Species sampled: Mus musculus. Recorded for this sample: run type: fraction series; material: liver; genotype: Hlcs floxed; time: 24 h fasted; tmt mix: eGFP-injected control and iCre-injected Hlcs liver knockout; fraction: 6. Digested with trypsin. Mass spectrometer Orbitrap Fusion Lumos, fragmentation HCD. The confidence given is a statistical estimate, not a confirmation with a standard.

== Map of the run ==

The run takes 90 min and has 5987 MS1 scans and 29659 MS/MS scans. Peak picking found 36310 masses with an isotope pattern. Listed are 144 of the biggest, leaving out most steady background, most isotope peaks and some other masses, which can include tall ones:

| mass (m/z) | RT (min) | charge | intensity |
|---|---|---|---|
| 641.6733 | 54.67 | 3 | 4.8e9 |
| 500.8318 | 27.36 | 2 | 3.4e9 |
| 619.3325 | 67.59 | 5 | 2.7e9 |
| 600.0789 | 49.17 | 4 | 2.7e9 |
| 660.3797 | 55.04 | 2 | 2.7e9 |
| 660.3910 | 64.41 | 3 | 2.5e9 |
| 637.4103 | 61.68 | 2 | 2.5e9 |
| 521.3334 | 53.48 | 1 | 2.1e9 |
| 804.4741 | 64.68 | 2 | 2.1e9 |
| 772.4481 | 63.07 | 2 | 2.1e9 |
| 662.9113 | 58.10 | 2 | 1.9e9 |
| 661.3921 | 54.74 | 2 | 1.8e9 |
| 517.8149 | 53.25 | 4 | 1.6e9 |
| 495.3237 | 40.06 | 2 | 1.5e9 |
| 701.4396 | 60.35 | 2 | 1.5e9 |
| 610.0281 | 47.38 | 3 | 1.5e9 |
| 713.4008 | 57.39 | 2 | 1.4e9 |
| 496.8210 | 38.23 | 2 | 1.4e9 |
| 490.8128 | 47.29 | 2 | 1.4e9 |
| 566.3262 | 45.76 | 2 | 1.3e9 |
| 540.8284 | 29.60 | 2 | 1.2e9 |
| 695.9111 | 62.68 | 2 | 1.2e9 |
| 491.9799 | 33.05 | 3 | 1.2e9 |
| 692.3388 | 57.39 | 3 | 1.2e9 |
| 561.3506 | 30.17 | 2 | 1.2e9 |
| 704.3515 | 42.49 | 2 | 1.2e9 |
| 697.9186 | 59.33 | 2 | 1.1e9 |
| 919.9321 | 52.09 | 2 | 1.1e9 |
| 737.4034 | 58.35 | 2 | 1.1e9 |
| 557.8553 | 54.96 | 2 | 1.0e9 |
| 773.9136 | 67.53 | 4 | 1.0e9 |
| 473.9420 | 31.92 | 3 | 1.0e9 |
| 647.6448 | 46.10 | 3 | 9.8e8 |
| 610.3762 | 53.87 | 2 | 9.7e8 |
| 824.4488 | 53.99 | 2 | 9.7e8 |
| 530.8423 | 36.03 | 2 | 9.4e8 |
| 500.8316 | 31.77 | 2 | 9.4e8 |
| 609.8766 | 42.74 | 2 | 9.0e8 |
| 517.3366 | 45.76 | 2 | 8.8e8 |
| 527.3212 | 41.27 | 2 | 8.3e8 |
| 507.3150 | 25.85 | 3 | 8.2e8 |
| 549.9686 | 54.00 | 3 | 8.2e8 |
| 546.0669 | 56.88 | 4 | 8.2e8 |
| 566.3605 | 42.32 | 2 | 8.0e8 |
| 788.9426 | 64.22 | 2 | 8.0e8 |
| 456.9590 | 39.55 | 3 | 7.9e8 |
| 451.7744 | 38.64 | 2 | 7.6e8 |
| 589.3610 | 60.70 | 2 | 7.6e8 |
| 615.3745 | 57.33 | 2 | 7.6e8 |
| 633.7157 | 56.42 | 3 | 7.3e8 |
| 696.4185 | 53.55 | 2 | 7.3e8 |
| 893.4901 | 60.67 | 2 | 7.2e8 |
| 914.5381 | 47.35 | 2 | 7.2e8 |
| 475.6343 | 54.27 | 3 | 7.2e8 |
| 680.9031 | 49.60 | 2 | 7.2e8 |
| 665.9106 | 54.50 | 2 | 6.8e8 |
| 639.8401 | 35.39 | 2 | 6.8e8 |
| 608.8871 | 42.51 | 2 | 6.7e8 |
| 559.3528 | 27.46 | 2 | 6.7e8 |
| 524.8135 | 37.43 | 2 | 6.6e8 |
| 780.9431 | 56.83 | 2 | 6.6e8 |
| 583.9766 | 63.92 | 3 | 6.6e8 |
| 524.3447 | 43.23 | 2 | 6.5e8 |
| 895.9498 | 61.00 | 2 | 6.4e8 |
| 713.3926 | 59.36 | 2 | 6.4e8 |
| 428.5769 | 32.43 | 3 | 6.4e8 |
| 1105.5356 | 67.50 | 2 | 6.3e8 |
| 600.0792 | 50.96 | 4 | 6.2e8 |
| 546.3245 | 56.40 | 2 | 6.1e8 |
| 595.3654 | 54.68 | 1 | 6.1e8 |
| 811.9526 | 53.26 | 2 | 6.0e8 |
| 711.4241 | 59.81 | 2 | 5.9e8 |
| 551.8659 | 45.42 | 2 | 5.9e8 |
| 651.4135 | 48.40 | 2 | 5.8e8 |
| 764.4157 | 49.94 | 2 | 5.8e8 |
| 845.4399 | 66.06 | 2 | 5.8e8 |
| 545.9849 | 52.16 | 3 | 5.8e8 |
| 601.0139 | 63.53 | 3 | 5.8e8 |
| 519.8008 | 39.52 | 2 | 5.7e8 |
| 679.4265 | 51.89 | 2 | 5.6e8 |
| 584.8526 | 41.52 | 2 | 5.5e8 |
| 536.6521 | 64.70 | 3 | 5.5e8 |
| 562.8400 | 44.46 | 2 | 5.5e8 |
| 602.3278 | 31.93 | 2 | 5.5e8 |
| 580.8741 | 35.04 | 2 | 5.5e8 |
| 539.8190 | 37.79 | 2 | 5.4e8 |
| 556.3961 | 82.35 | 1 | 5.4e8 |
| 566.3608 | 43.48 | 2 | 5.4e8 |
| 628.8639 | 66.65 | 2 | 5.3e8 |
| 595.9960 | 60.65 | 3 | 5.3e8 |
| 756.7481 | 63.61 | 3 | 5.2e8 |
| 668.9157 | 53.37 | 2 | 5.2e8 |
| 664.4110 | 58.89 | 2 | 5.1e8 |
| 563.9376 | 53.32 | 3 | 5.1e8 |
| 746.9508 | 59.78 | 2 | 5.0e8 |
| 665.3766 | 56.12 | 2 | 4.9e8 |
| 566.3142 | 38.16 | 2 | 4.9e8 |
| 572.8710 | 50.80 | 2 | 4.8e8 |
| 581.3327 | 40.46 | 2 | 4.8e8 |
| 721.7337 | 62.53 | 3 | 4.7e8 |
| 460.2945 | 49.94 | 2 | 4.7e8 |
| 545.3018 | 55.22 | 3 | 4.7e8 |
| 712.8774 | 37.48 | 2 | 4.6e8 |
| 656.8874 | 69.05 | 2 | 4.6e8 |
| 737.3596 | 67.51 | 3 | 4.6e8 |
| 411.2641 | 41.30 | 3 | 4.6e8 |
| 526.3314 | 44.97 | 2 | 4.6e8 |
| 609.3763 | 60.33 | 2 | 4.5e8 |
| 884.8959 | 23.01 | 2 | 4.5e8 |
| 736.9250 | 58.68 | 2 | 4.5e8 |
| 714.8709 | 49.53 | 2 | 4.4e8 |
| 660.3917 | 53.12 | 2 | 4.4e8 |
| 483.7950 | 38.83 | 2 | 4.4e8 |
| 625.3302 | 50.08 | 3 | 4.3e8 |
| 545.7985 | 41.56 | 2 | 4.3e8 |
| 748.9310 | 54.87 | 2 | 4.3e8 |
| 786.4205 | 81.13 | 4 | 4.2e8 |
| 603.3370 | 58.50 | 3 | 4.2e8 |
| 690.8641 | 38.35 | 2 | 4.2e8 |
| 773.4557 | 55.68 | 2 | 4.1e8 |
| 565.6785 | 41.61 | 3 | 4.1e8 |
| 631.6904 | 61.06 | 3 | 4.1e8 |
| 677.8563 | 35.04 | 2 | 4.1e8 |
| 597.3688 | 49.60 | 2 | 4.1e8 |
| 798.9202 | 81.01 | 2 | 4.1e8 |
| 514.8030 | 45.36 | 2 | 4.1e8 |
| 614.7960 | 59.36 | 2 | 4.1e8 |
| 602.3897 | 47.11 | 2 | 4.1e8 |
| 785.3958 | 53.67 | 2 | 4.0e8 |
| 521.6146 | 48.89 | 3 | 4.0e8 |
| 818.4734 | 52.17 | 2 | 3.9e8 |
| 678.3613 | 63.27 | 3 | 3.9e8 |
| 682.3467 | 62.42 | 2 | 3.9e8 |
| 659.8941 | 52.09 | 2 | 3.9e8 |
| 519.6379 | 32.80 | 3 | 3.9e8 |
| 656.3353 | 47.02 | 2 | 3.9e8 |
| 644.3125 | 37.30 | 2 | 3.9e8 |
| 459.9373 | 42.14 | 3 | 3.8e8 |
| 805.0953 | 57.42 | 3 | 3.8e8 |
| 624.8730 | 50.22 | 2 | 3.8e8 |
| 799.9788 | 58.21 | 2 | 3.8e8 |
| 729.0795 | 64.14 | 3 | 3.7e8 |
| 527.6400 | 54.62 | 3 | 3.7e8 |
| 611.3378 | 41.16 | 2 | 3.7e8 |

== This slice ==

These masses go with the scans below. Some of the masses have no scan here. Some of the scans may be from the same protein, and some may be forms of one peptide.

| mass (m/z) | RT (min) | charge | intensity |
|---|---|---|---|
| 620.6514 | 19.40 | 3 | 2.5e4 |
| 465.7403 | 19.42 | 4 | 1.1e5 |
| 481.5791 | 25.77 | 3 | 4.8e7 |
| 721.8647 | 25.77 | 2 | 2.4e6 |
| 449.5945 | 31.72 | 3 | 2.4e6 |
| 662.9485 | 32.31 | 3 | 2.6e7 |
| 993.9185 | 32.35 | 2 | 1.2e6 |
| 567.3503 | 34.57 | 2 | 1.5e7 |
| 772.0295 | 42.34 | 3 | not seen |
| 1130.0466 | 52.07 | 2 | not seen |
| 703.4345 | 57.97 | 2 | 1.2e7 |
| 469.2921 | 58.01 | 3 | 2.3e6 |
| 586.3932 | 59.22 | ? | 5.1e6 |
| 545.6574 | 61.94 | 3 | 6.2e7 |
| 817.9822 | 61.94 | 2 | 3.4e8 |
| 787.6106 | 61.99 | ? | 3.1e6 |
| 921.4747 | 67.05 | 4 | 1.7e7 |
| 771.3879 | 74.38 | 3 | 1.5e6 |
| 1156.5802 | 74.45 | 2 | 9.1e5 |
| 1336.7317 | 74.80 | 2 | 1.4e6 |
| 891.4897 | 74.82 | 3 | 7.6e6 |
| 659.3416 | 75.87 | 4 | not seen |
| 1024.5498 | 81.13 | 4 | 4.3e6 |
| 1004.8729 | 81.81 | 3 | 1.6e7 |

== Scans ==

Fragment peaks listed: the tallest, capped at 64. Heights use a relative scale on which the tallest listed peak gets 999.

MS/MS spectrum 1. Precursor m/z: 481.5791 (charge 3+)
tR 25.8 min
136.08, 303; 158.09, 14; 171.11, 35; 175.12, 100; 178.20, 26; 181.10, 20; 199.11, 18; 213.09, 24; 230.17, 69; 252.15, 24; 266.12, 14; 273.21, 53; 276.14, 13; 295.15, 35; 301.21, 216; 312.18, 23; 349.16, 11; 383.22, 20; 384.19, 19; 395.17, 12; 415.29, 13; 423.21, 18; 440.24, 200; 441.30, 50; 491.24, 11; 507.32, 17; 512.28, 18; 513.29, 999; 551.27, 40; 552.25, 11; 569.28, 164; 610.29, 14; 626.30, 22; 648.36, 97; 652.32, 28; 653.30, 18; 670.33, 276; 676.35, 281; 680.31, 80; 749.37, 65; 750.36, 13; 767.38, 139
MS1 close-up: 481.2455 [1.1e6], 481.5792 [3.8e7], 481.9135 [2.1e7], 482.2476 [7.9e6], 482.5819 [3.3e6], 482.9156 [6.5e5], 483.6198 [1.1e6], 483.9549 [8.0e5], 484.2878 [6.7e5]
Sequence: [+229.1629]-APDYPTEGAHR
Confidence in the match: 0.99
Peak assignments: 175.12 = y1, 312.18 = y2, 383.22 = y3, 440.24 = y4, 569.28 = y5, 670.33 = y6, 767.38 = y7, 384.19 = y7++, 349.16 = y9+++, 301.21 = b1, 513.29 = b3, 676.35 = b4, 158.09 = y1-NH3, 295.15 = y2-NH3, 423.21 = y4-NH3, 551.27 = y5-H2O, 552.25 = y5-NH3, 276.14 = y5-H2O++, 652.32 = y6-H2O, 653.30 = y6-NH3, 749.37 = y7-H2O, 750.36 = y7-NH3, 273.21 = a1, 648.36 = a4, 171.11 = internal PT-CO, 181.10 = internal PT-H2O, 199.11 = internal PT, 213.09 = internal PD, 266.12 = internal GAH, 395.17 = internal EGAH, 136.08 = imm Y, 230.17 = cleaved tag

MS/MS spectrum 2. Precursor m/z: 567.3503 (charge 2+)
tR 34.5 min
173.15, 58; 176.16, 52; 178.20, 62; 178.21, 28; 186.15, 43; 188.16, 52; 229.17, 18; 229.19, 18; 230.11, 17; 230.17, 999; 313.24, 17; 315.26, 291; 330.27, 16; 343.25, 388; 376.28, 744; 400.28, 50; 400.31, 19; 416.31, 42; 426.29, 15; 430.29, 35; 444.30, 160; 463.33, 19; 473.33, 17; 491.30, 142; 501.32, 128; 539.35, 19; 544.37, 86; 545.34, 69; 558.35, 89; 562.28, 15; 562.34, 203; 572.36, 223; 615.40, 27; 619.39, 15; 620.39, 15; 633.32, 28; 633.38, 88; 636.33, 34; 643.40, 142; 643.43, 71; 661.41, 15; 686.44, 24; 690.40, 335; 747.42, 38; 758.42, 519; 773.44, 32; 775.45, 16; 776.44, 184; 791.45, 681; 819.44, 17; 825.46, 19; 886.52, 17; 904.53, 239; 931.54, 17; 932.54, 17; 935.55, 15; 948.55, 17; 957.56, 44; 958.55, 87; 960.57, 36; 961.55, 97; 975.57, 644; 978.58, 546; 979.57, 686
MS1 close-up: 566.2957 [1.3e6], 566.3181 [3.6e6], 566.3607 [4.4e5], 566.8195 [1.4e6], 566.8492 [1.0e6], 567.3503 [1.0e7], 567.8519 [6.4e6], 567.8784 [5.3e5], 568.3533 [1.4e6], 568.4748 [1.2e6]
Sequence: [+229.1629]-LTGAADK[+229.1629]
Confidence in the match: 0.99
Peak assignments: 376.28 = y1, 491.30 = y2, 562.34 = y3, 633.38 = y4, 690.40 = y5, 791.45 = y6, 343.25 = b1, 444.30 = b2, 501.32 = b3, 572.36 = b4, 643.40 = b5, 758.42 = b6, 773.44 = y6-H2O, 426.29 = b2-H2O, 315.26 = a1, 416.31 = a2, 473.33 = a3, 544.37 = a4, 615.40 = a5, 558.35 = parent-H2O++, 230.11 = internal TGA, 230.17 = cleaved tag

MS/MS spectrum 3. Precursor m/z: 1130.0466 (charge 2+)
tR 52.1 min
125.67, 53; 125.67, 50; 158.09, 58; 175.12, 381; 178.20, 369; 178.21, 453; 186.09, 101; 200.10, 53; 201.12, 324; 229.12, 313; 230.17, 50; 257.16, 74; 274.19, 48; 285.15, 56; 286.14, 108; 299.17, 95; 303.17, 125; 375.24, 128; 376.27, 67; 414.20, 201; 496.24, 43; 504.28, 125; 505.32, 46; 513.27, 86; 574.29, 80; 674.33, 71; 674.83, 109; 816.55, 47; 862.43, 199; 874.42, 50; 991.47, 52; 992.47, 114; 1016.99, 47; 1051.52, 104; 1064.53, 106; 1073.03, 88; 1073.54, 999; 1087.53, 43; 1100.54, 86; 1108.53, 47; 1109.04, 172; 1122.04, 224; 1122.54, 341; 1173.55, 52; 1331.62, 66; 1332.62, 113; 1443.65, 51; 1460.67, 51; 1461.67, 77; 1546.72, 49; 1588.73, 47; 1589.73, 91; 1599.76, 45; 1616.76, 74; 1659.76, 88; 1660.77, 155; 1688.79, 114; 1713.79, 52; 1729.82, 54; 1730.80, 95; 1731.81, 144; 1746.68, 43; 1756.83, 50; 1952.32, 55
Sequence: DLGQVAAQEAEREGATEETVR
Confidence in the match: 0.99
Peak assignments: 175.12 = y1, 274.19 = y2, 375.24 = y3, 504.28 = y4, 862.43 = y8, 991.47 = y9, 574.29 = y10++, 674.33 = y12++, 229.12 = b2, 286.14 = b3, 414.20 = b4, 513.27 = b5, 158.09 = y1-NH3, 257.16 = y2-NH3, 496.24 = b5-NH3, 201.12 = a2, 285.15 = internal GQV, 299.17 = internal LGQ, 674.83 = y12++ isotope

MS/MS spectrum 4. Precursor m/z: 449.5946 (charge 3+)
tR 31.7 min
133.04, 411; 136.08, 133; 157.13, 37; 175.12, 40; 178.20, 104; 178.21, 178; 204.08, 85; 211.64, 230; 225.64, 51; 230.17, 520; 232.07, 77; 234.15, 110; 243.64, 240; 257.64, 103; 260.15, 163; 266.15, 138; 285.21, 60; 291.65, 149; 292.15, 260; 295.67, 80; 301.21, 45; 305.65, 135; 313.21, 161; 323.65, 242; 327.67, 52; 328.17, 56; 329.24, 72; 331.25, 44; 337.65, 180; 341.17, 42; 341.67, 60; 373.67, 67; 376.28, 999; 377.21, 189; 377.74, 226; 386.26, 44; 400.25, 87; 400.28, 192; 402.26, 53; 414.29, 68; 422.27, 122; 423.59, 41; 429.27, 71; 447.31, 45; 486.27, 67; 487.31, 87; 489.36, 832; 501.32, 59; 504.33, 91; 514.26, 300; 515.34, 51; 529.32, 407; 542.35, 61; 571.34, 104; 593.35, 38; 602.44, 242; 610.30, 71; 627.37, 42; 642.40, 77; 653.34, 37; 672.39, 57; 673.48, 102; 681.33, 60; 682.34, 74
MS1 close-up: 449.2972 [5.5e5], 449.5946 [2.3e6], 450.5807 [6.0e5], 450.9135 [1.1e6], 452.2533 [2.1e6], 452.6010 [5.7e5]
Sequence: [+229.1629]-M[+15.9949]HC[+57.0215]AILK[+229.1629]
Confidence in the match: 0.99
Peak assignments: 376.28 = y1, 489.36 = y2, 602.44 = y3, 673.48 = y4, 377.21 = b1, 514.26 = b2, 257.64 = b2++, 337.65 = b3++, 610.30 = b3-CH4SO, 681.33 = b4-CH4SO, 486.27 = a2, 133.04 = imm C(cam), 230.17 = cleaved tag

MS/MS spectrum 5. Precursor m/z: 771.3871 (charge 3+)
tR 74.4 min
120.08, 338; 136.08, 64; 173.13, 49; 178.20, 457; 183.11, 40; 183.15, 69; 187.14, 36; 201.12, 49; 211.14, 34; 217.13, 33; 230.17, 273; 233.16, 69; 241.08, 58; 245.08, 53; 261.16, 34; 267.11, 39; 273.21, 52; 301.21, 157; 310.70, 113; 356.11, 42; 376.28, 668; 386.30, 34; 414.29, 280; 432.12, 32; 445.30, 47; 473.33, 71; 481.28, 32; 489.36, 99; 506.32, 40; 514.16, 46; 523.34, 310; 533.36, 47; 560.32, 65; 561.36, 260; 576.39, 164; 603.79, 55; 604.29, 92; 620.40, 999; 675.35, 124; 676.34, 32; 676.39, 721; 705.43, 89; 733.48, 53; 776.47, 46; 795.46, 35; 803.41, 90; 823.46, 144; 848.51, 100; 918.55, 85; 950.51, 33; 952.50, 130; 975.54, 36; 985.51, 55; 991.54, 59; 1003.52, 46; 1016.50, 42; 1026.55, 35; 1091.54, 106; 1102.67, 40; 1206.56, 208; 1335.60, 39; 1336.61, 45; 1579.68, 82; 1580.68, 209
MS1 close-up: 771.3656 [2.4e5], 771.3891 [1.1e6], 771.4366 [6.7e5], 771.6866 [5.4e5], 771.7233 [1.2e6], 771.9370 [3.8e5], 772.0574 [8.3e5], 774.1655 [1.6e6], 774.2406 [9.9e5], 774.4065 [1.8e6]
Sequence: [+229.1629]-ALFDFNGN[-17.0265]DEEDLPFK[+229.1629]
Confidence in the match: 0.35
Lower-ranked matches: [+229.1629]-ALFDFN[-17.0265]GNDEEDLPFK[+229.1629] (prob. 0.35)
The fragments leave the site open.
Peak assignments for the leading candidate: 376.28 = y1, 523.34 = y2, 620.40 = y3, 310.70 = y3++, 733.48 = y4, 848.51 = y5, 301.21 = b1, 414.29 = b2, 561.36 = b3, 676.39 = b4, 823.46 = b5, 1091.54 = b8, 1206.56 = b9, 1335.60 = b10, 1579.68 = b12, 506.32 = y2-NH3, 273.21 = a1, 386.30 = a2, 533.36 = a3, 795.46 = a5, 183.15 = internal LP-CO, 211.14 = internal LP, 233.16 = internal LF-CO, 245.08 = internal DE, 261.16 = internal LF, 120.08 = imm F, 230.17 = cleaved tag, 1336.61 = b10 isotope

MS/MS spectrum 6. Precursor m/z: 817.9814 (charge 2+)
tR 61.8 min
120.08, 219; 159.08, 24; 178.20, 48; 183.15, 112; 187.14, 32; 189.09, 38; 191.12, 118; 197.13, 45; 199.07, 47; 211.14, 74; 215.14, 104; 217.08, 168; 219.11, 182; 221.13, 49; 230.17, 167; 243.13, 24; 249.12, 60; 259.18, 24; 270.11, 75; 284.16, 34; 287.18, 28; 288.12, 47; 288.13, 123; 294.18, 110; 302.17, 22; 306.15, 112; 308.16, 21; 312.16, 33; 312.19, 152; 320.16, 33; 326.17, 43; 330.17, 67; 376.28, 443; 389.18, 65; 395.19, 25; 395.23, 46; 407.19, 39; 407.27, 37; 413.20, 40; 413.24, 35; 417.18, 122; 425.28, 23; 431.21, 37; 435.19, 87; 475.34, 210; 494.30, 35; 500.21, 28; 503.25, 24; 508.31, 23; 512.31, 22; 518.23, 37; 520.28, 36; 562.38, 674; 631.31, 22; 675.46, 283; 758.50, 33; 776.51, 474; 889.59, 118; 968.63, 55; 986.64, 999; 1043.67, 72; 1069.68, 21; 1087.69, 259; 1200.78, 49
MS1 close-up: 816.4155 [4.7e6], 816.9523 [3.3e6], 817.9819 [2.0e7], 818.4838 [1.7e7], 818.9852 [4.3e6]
Sequence: FASEITPITISVK[+229.1629]
Confidence in the match: 0.99
Peak assignments: 376.28 = y1, 475.34 = y2, 562.38 = y3, 675.46 = y4, 776.51 = y5, 889.59 = y6, 986.64 = y7, 1087.69 = y8, 1200.78 = y9, 219.11 = b2, 306.15 = b3, 435.19 = b4, 758.50 = y5-H2O, 968.63 = y7-H2O, 1069.68 = y8-H2O, 288.13 = b3-H2O, 417.18 = b4-H2O, 631.31 = b6-H2O, 191.12 = a2, 407.19 = a4, 159.08 = internal AS, 183.15 = internal PI-CO, 187.14 = internal IT-CO, 189.09 = internal SE-CO, 197.13 = internal IT-H2O, 199.07 = internal SE-H2O, 211.14 = internal PI, 215.14 = internal IT, 217.08 = internal SE, 243.13 = internal EI, 270.11 = internal ASE-H2O, 284.16 = internal TIS-H2O, 288.12 = internal ASE, 294.18 = internal ITP-H2O, 302.17 = internal TIS, 312.16 = internal SEI-H2O, 312.19 = internal ITP, 330.17 = internal SEI, 413.24 = internal TPIT, 425.28 = internal ITPI, 431.21 = internal SEIT, 512.31 = internal PITIS, 120.08 = imm F, 230.17 = cleaved tag

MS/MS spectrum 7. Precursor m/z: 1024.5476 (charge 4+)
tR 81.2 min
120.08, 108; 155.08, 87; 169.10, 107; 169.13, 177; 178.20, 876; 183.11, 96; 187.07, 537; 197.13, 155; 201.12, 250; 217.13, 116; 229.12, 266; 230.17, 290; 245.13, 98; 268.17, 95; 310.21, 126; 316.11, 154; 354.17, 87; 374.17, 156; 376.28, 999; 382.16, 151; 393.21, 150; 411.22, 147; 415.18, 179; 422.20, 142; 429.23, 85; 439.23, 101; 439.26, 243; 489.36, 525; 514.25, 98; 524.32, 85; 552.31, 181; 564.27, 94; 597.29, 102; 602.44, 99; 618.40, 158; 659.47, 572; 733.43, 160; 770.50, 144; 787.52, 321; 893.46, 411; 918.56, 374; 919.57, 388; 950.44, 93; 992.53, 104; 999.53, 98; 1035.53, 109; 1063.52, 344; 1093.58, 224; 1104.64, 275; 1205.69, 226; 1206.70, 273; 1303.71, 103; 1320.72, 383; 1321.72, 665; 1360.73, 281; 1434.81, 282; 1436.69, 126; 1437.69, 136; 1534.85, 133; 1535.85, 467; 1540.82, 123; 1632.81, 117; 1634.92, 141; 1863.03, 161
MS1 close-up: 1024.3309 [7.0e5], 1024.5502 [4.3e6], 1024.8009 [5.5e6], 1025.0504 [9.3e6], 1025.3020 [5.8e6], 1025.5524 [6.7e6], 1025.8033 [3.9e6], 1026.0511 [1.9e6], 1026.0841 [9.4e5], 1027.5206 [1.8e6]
Sequence: FGIRDDM[+15.9949]VLPFEPVPVLEIPGIGNLPAVTVC[+57.0215]DELK[+229.1629]
Confidence in the match: 0.90
Peak assignments: 376.28 = y1, 489.36 = y2, 618.40 = y3, 733.43 = y4, 893.46 = y5, 992.53 = y6, 1093.58 = y7, 1360.73 = y10, 950.44 = b8, 1063.52 = b9, 1436.69 = b12, 1632.81 = b14, 999.53 = b9-CH4SO, 1035.53 = a9, 268.17 = internal IPG, 310.21 = internal VLP, 374.17 = internal PFE, 439.23 = internal PGIGN, 439.26 = internal PVLE, 552.31 = internal PGIGNL, 120.08 = imm F, 230.17 = cleaved tag, 1437.69 = b12 isotope

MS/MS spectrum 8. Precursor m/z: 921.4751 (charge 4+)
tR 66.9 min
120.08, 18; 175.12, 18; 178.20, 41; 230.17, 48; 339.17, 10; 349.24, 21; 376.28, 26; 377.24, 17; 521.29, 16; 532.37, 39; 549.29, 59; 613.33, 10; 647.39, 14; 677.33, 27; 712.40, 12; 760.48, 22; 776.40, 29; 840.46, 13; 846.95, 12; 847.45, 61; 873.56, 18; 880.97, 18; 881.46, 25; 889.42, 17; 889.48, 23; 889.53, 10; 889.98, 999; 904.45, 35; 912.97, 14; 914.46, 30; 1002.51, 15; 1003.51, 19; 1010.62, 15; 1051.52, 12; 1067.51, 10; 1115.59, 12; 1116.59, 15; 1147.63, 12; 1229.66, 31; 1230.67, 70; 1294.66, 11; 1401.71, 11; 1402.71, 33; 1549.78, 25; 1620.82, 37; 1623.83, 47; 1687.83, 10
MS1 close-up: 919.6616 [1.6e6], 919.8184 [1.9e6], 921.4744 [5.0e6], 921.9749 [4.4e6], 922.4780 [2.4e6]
Sequence: [+229.1629]-GM[+15.9949]GWVQFSSQEELQNALQQEHHIIDGVK[+229.1629]
Confidence in the match: 0.90
Peak assignments: 376.28 = y1, 532.37 = y3, 647.39 = y4, 760.48 = y5, 873.56 = y6, 1010.62 = y7, 677.33 = b4, 776.40 = b5, 904.45 = b6, 1051.52 = b7, 613.33 = b4-CH4SO, 712.40 = b5-CH4SO, 840.46 = b6-CH4SO, 120.08 = imm F, 230.17 = cleaved tag

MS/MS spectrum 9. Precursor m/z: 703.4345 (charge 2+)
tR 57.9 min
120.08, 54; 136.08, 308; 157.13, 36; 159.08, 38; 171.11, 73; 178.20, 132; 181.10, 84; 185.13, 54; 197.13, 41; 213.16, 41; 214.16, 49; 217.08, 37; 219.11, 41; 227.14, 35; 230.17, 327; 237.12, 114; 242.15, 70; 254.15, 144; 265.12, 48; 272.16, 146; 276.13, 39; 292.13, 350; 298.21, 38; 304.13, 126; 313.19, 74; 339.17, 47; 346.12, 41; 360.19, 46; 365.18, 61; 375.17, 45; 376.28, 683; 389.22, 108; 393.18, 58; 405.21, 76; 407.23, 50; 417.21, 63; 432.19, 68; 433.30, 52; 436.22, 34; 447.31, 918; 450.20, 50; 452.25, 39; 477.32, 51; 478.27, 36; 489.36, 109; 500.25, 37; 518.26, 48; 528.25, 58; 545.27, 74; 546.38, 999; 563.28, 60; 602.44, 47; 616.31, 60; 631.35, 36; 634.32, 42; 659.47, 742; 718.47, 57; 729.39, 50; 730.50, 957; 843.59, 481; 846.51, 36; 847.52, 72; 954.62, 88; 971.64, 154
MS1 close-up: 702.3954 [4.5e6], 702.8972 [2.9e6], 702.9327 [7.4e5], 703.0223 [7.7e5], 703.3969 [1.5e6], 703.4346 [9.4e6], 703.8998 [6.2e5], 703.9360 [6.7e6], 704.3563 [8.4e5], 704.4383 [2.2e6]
Sequence: IGTYQLAIVAK[+229.1629]
Confidence in the match: 0.99
Peak assignments: 376.28 = y1, 447.31 = y2, 546.38 = y3, 659.47 = y4, 730.50 = y5, 843.59 = y6, 971.64 = y7, 171.11 = b2, 272.16 = b3, 563.28 = b5, 954.62 = y7-NH3, 254.15 = b3-H2O, 417.21 = b4-H2O, 545.27 = b5-H2O, 729.39 = b7-H2O, 157.13 = internal LA-CO, 159.08 = internal GT, 185.13 = internal LA, 213.16 = internal IV, 214.16 = internal QL-CO, 237.12 = internal TY-CO, 242.15 = internal QL, 265.12 = internal TY, 292.13 = internal YQ, 298.21 = internal LAI, 313.19 = internal QLA, 375.17 = internal TYQ-H2O, 393.18 = internal TYQ, 405.21 = internal YQL, 450.20 = internal GTYQ, 136.08 = imm Y, 230.17 = cleaved tag

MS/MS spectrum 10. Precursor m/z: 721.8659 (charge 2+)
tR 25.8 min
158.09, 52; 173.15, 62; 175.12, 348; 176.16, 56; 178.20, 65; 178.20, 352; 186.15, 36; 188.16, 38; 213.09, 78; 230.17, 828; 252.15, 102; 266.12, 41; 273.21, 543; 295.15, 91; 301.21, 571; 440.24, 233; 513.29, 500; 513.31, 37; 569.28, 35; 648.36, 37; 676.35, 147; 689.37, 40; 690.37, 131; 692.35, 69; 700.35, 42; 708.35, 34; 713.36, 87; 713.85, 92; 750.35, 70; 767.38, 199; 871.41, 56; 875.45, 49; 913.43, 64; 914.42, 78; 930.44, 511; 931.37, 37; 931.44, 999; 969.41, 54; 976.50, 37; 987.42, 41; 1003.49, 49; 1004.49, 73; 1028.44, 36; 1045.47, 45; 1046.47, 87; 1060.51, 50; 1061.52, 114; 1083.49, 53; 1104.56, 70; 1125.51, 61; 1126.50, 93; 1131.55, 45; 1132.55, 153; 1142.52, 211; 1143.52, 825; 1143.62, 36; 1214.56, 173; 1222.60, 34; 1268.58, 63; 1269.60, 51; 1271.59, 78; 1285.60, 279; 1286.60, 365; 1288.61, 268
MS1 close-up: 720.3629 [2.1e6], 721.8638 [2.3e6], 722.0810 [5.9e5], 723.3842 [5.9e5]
Same neutral mass as scan 1, in a different charge state and at about the same time. Recurring here: that scan's b1, b3, b4, y1, y4, y5 and y7.
Sequence: [+229.1629]-APDYPTEGAHR
Confidence in the match: 0.99
Peak assignments: 175.12 = y1, 440.24 = y4, 569.28 = y5, 767.38 = y7, 930.44 = y8, 1045.47 = y9, 1142.52 = y10, 301.21 = b1, 513.29 = b3, 676.35 = b4, 1003.49 = b7, 1060.51 = b8, 1131.55 = b9, 158.09 = y1-NH3, 295.15 = y2-NH3, 750.35 = y7-NH3, 1028.44 = y9-NH3, 273.21 = a1, 648.36 = a4, 266.12 = internal GAH, 230.17 = cleaved tag

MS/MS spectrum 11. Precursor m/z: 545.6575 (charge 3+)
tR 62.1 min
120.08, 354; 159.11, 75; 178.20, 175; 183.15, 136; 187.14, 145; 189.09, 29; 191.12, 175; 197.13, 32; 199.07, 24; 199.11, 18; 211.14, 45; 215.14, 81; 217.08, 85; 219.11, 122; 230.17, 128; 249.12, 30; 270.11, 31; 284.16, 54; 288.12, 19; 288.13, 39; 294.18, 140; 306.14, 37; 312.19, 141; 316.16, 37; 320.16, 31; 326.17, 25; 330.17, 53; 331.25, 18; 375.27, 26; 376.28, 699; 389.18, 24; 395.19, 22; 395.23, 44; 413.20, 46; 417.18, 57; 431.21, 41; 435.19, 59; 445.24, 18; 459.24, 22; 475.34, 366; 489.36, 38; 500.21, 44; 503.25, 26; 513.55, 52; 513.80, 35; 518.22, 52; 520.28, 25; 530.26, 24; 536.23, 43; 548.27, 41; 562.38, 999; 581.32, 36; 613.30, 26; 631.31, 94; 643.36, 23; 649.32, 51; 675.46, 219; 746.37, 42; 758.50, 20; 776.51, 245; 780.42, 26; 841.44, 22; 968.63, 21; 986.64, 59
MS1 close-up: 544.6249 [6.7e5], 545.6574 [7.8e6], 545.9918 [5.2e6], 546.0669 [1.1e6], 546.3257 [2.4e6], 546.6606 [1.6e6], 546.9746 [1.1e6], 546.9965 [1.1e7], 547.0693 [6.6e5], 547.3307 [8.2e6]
Same neutral mass as scan 6, at another charge and at about the same time. Recurring here: scan 6's b3, b4, y1, y2, y3, y4, y5 and y7.
Sequence: FASEITPITISVK[+229.1629]
Confidence in the match: 0.99
Peak assignments: 376.28 = y1, 475.34 = y2, 562.38 = y3, 675.46 = y4, 776.51 = y5, 986.64 = y7, 219.11 = b2, 306.14 = b3, 435.19 = b4, 548.27 = b5, 649.32 = b6, 746.37 = b7, 758.50 = y5-H2O, 968.63 = y7-H2O, 288.13 = b3-H2O, 417.18 = b4-H2O, 530.26 = b5-H2O, 631.31 = b6-H2O, 841.44 = b8-H2O, 191.12 = a2, 520.28 = a5, 183.15 = internal PI-CO, 187.14 = internal IT-CO, 189.09 = internal SE-CO, 197.13 = internal IT-H2O, 199.07 = internal SE-H2O, 199.11 = internal TP, 211.14 = internal PI, 215.14 = internal IT, 217.08 = internal SE, 270.11 = internal ASE-H2O, 288.12 = internal ASE, 294.18 = internal ITP-H2O, 312.19 = internal ITP, 330.17 = internal SEI, 431.21 = internal SEIT, 120.08 = imm F, 230.17 = cleaved tag

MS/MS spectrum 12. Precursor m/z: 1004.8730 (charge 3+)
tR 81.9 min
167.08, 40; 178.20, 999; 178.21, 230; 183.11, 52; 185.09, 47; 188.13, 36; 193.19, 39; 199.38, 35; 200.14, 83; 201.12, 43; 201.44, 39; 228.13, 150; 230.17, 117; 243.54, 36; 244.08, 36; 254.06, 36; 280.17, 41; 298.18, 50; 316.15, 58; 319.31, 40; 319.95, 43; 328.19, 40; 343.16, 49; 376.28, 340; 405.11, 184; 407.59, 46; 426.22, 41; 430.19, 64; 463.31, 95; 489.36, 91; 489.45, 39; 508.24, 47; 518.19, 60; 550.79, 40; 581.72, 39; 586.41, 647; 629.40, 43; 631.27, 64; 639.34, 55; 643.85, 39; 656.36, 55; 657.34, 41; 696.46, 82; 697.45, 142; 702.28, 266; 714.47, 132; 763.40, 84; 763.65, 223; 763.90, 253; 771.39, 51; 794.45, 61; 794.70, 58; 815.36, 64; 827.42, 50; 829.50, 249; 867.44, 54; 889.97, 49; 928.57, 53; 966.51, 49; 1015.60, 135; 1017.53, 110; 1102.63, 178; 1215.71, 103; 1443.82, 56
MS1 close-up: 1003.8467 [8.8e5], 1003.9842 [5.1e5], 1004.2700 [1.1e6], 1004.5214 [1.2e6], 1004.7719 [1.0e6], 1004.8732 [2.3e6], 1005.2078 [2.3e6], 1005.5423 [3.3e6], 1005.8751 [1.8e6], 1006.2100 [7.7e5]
Sequence: NLSDLIDLVPSLC[+57.0215]EDLLSSVDQPLK[+229.1629]
Confidence in the match: 0.99
Peak assignments: 376.28 = y1, 489.36 = y2, 586.41 = y3, 714.47 = y4, 829.50 = y5, 928.57 = y6, 1015.60 = y7, 1102.63 = y8, 1215.71 = y9, 1443.82 = y11, 228.13 = b2, 430.19 = b4, 656.36 = b6, 771.39 = b7, 696.46 = y4-H2O, 697.45 = y4-NH3, 639.34 = b6-NH3, 867.44 = b8-NH3, 966.51 = b9-NH3, 200.14 = a2, 280.17 = internal PSL-H2O, 298.18 = internal PSL, 316.15 = internal LSD, 328.19 = internal DLV, 343.16 = internal VDQ, 405.11 = internal C[+57.0215]ED, 518.19 = internal LC[+57.0215]ED, 702.28 = internal PSLC[+57.0215]ED, 230.17 = cleaved tag

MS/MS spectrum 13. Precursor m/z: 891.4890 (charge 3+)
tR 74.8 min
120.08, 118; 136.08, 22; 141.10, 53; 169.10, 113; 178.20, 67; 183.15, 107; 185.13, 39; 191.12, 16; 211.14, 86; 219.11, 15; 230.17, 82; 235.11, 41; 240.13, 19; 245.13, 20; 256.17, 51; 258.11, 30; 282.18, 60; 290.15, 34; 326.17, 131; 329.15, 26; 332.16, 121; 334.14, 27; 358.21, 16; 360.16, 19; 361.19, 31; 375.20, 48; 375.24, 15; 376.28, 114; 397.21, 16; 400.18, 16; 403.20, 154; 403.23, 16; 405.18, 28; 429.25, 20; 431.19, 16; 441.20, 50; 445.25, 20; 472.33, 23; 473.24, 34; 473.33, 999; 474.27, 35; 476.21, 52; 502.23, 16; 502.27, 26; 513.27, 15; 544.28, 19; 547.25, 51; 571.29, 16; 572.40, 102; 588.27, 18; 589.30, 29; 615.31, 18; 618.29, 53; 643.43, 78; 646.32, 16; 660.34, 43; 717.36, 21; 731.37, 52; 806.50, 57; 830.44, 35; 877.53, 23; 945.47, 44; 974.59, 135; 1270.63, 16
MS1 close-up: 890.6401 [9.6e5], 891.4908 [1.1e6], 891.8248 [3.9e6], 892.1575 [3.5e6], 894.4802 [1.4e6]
Sequence: IAAFADAAVDPIDFPLAPAYAVPK[+229.1629]
Confidence in the match: 0.99
Peak assignments: 376.28 = y1, 473.33 = y2, 572.40 = y3, 643.43 = y4, 806.50 = y5, 877.53 = y6, 974.59 = y7, 185.13 = b2, 256.17 = b3, 403.23 = b4, 474.27 = b5, 589.30 = b6, 660.34 = b7, 731.37 = b8, 830.44 = b9, 945.47 = b10, 1270.63 = b13, 571.29 = b6-H2O, 375.24 = a4, 141.10 = internal AP-CO, 169.10 = internal AP, 183.15 = internal PI-CO, 191.12 = internal AF-CO, 211.14 = internal PI, 219.11 = internal AF, 235.11 = internal AY, 240.13 = internal APA, 245.13 = internal FP, 258.11 = internal ADA, 282.18 = internal PLA, 290.15 = internal AAF, 326.17 = internal DPI, 329.15 = internal ADAA, 332.16 = internal PAY, 334.14 = internal FAD, 358.21 = internal FPL, 360.16 = internal DFP, 361.19 = internal AAFA, 403.20 = internal APAY, 405.18 = internal AFAD, 429.25 = internal FPLA, 441.20 = internal DPID, 473.24 = internal PIDF, 502.27 = internal PAYAV, 120.08 = imm F, 136.08 = imm Y, 230.17 = cleaved tag

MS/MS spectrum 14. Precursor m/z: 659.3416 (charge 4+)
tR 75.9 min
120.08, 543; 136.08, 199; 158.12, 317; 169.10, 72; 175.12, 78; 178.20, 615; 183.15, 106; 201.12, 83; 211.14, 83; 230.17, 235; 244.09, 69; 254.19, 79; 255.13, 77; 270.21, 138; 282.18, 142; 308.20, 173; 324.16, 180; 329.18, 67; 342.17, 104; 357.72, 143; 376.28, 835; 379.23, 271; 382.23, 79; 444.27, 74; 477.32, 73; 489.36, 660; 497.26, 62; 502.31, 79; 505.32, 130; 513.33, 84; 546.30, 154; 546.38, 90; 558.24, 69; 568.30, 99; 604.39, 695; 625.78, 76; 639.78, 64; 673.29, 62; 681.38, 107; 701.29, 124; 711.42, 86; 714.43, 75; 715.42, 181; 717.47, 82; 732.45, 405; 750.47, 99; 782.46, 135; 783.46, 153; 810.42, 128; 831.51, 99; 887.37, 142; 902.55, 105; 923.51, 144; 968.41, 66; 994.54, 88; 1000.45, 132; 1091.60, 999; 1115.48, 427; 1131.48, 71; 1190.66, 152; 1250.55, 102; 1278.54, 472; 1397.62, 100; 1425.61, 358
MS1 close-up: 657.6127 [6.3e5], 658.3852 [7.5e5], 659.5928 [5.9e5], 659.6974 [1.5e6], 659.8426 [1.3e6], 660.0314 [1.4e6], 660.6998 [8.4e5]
Sequence: FSEAEHWLDYFPPLAVQDLK[+229.1629]
Confidence in the match: 0.99
Peak assignments: 376.28 = y1, 489.36 = y2, 604.39 = y3, 732.45 = y4, 831.51 = y5, 902.55 = y6, 701.29 = b6, 887.37 = b7, 1000.45 = b8, 1115.48 = b9, 558.24 = b9++, 1278.54 = b10, 639.78 = b10++, 1425.61 = b11, 714.43 = y4-H2O, 715.42 = y4-NH3, 357.72 = y4-H2O++, 673.29 = a6, 1250.55 = a10, 1397.62 = a11, 183.15 = internal PL-CO, 211.14 = internal PL, 244.09 = internal QD, 282.18 = internal PLA, 308.20 = internal PPL, 379.23 = internal PPLA, 120.08 = imm F, 136.08 = imm Y, 230.17 = cleaved tag

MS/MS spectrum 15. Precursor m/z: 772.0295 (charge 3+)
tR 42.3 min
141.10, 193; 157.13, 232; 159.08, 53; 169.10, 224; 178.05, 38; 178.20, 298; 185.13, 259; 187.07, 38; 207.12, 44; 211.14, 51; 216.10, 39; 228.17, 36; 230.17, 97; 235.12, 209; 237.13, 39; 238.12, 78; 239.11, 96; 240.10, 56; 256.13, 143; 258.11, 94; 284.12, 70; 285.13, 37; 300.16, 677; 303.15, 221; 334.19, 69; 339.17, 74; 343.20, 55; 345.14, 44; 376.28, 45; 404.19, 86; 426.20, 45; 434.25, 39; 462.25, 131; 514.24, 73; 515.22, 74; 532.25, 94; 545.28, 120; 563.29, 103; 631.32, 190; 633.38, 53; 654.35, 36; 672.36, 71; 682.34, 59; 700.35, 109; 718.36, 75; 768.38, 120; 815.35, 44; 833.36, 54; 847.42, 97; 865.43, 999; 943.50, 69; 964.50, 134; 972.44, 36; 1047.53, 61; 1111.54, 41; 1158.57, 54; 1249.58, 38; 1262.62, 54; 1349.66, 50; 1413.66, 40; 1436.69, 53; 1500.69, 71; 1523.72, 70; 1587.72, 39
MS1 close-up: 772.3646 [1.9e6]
Sequence: LADAPASTSSSSQM[+15.9949]VPHVQTHF
Confidence in the match: 0.99
Peak assignments: 303.15 = y2, 404.19 = y3, 532.25 = y4, 631.32 = y5, 768.38 = y6, 865.43 = y7, 964.50 = y8, 1111.54 = y9, 1413.66 = y12, 1500.69 = y13, 1587.72 = y14, 972.44 = y18++, 185.13 = b2, 300.16 = b3, 285.13 = y2-H2O, 514.24 = y4-H2O, 515.22 = y4-NH3, 847.42 = y7-H2O, 1047.53 = y9-CH4SO, 1262.62 = y11-CH4SO, 1349.66 = y12-CH4SO, 1436.69 = y13-CH4SO, 1523.72 = y14-CH4SO, 157.13 = a2, 141.10 = internal AP-CO, 159.08 = internal AS, 169.10 = internal AP, 187.07 = internal AD, 207.12 = internal PH-CO, 216.10 = internal SQ, 235.12 = internal PH, 237.13 = internal HV, 238.12 = internal PAS-H2O, 239.11 = internal TH, 256.13 = internal PAS, 258.11 = internal ADA, 284.12 = internal DAP, 334.19 = internal VPH, 462.25 = internal PHVQ, 563.29 = internal PHVQT, 700.35 = internal PHVQTH

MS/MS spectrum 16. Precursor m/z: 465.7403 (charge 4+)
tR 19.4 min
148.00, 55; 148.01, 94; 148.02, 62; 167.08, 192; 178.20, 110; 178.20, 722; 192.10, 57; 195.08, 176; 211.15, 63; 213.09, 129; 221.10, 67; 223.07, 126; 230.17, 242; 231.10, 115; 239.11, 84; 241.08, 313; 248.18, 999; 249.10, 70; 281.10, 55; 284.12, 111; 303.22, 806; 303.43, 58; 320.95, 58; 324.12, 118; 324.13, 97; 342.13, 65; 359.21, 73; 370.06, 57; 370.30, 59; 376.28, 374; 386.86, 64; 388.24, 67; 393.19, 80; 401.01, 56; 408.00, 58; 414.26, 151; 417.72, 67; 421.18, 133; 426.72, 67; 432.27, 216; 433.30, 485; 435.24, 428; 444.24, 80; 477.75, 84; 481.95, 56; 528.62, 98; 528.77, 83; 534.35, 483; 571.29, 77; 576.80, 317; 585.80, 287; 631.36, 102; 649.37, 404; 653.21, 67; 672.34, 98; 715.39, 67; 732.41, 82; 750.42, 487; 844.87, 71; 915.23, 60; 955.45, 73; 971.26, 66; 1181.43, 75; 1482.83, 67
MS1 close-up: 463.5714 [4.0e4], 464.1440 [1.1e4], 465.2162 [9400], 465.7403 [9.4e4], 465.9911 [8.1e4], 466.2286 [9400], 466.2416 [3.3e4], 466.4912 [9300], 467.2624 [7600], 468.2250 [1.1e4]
Sequence: [+229.1629]-EETTPGEHTDTGK[+229.1629]
Confidence in the match: 0.99
Peak assignments: 376.28 = y1, 433.30 = y2, 534.35 = y3, 649.37 = y4, 750.42 = y5, 444.24 = y6++, 585.80 = y9++, 359.21 = b1, 631.36 = y4-H2O, 732.41 = y5-H2O, 435.24 = y6-H2O++, 576.80 = y9-H2O++, 571.29 = b3-H2O, 672.34 = b4-H2O, 955.45 = b7-H2O, 284.12 = internal PGE, 324.13 = internal GEH, 421.18 = internal PGEH, 230.17 = cleaved tag

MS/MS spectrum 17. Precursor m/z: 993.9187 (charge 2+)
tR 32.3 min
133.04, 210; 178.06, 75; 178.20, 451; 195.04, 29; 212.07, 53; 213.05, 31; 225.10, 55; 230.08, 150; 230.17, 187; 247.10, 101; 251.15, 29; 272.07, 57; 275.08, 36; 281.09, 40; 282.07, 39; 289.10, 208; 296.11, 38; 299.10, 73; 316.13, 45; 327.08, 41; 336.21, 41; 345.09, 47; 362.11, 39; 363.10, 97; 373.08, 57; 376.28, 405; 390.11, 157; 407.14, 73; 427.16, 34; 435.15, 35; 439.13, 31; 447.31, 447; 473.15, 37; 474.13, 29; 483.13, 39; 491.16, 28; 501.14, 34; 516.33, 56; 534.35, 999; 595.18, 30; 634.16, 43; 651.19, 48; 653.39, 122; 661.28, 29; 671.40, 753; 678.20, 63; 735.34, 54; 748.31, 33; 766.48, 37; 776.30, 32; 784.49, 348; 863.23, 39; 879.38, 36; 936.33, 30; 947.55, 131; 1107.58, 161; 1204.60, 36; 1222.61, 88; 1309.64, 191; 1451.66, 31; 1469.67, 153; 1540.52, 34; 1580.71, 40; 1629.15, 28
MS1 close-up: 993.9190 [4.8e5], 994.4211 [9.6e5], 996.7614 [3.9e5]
Sequence: DNC[+57.0215]QC[+57.0215]SDC[+57.0215]YLHSAK[+229.1629]
Confidence in the match: 0.99
Peak assignments: 376.28 = y1, 447.31 = y2, 534.35 = y3, 671.40 = y4, 784.49 = y5, 947.55 = y6, 1107.58 = y7, 1222.61 = y8, 1309.64 = y9, 1469.67 = y10, 735.34 = y10++, 879.38 = y12++, 230.08 = b2, 390.11 = b3, 678.20 = b5, 1540.52 = b12, 516.33 = y3-H2O, 653.39 = y4-H2O, 766.48 = y5-H2O, 1204.60 = y8-H2O, 1451.66 = y10-H2O, 1580.71 = y11-NH3, 212.07 = b2-H2O, 213.05 = b2-NH3, 373.08 = b3-NH3, 501.14 = b4-NH3, 863.23 = b7-NH3, 362.11 = a3, 225.10 = internal HS, 251.15 = internal LH, 275.08 = internal NC[+57.0215], 289.10 = internal C[+57.0215]Q, 345.09 = internal C[+57.0215]SD-H2O, 363.10 = internal C[+57.0215]SD, 439.13 = internal DC[+57.0215]Y, 491.16 = internal QC[+57.0215]SD, 133.04 = imm C(cam), 230.17 = cleaved tag

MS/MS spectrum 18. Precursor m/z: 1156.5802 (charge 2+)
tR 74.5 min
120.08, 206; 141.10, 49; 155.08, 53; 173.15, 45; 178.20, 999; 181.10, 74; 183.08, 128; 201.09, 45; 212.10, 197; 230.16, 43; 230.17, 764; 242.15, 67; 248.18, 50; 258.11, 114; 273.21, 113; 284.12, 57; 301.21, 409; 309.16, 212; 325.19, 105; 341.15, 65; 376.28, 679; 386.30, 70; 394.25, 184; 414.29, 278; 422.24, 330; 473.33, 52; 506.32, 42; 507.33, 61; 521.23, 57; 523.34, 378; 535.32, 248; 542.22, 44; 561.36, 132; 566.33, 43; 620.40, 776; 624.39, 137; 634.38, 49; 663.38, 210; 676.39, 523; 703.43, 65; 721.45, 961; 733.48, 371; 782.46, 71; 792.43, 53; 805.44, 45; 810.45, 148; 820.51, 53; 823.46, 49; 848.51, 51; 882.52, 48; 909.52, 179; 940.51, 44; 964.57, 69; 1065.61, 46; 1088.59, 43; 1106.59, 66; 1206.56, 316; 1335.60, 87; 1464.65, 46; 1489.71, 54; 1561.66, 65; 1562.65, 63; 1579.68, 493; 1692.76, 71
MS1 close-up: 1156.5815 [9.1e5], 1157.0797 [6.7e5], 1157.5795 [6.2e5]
Sequence: [+229.1629]-ALFDFN[-17.0265]GNDEEDLPFK[+229.1629]
Confidence in the match: 0.35
Lower-ranked matches: [+229.1629]-ALFDFNGN[-17.0265]DEEDLPFK[+229.1629] (prob. 0.35)
The fragments leave the site open.
Peak assignments for the leading candidate: 376.28 = y1, 523.34 = y2, 620.40 = y3, 733.48 = y4, 848.51 = y5, 1106.59 = y7, 1489.71 = y11, 301.21 = b1, 414.29 = b2, 561.36 = b3, 676.39 = b4, 823.46 = b5, 1206.56 = b9, 1335.60 = b10, 1464.65 = b11, 1579.68 = b12, 1692.76 = b13, 506.32 = y2-NH3, 1088.59 = y7-H2O, 805.44 = b5-H2O, 1561.66 = b12-H2O, 1562.65 = b12-NH3, 273.21 = a1, 386.30 = a2, 120.08 = imm F, 230.17 = cleaved tag

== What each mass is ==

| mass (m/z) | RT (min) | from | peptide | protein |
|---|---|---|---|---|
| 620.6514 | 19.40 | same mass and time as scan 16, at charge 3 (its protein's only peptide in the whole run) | [+229.1629]-EETTPGEHTDTGK[+229.1629] | Rcsd1 (rests on one peptide) |
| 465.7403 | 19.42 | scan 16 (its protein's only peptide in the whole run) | [+229.1629]-EETTPGEHTDTGK[+229.1629] | Rcsd1 (rests on one peptide) |
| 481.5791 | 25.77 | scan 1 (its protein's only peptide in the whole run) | [+229.1629]-APDYPTEGAHR | Nif3l1 (rests on one peptide) |
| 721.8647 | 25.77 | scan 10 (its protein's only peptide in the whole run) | [+229.1629]-APDYPTEGAHR | Nif3l1 (rests on one peptide) |
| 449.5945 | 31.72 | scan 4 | [+229.1629]-M[+15.9949]HC[+57.0215]AILK[+229.1629] | Bbox1 |
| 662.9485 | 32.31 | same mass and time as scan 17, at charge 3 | DNC[+57.0215]QC[+57.0215]SDC[+57.0215]YLHSAK[+229.1629] | Bbox1 |
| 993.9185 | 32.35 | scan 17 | DNC[+57.0215]QC[+57.0215]SDC[+57.0215]YLHSAK[+229.1629] | Bbox1 |
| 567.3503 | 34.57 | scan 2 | [+229.1629]-LTGAADK[+229.1629] | Bbox1 |
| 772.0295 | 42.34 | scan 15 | LADAPASTSSSSQM[+15.9949]VPHVQTHF | Mtm1 |
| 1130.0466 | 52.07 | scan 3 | DLGQVAAQEAEREGATEETVR | Mri1 |
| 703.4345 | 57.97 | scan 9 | IGTYQLAIVAK[+229.1629] | Mri1 |
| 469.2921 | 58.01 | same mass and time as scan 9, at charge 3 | IGTYQLAIVAK[+229.1629] | Mri1 |
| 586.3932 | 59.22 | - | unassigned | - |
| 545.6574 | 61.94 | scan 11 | FASEITPITISVK[+229.1629] | Acat1 |
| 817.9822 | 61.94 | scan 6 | FASEITPITISVK[+229.1629] | Acat1 |
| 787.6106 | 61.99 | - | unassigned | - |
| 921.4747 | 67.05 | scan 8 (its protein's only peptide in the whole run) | [+229.1629]-GM[+15.9949]GWVQFSSQEELQNALQQEHHIIDGVK[+229.1629] | Slirp (rests on one peptide) |
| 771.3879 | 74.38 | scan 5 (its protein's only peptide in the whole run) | [+229.1629]-ALFDFNGN[-17.0265]DEEDLPFK[+229.1629] (only a guess) | Crk, if the peptide is right (rests on one peptide) |
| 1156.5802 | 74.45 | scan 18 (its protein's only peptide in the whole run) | [+229.1629]-ALFDFN[-17.0265]GNDEEDLPFK[+229.1629] (only a guess) | Crk, if the peptide is right (rests on one peptide) |
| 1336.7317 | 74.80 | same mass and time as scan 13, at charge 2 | IAAFADAAVDPIDFPLAPAYAVPK[+229.1629] | Acat1 |
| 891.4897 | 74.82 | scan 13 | IAAFADAAVDPIDFPLAPAYAVPK[+229.1629] | Acat1 |
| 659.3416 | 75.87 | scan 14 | FSEAEHWLDYFPPLAVQDLK[+229.1629] | Lars1 |
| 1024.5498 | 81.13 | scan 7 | FGIRDDM[+15.9949]VLPFEPVPVLEIPGIGNLPAVTVC[+57.0215]DELK[+229.1629] | Lars1 |
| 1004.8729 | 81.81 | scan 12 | NLSDLIDLVPSLC[+57.0215]EDLLSSVDQPLK[+229.1629] | Capzb (or a close relative) |

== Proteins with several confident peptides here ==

- Scans 2, 4 and 17: 3 peptides of Gamma-butyrobetaine dioxygenase (Bbox1, Q924Y0). These scans cover residues 1-7, 36-49 and 152-158 of its 387 residues.
- Scans 3 and 9: 2 peptides of Methylthioribose-1-phosphate isomerase (Mri1, Q9CQT1). These scans cover residues 102-122 and 260-270 of its 369 residues.
- Scans 6, 11 and 13: 2 peptides of Acetyl-CoA acetyltransferase, mitochondrial (Acat1, Q8QZT1). These scans cover residues 228-240 and 309-332 of its 424 residues.
- Scans 7 and 14: 2 peptides of Leucine--tRNA ligase, cytoplasmic (Lars1, Q8BMJ2). These scans cover residues 176-195 and 418-452 of its 1178 residues.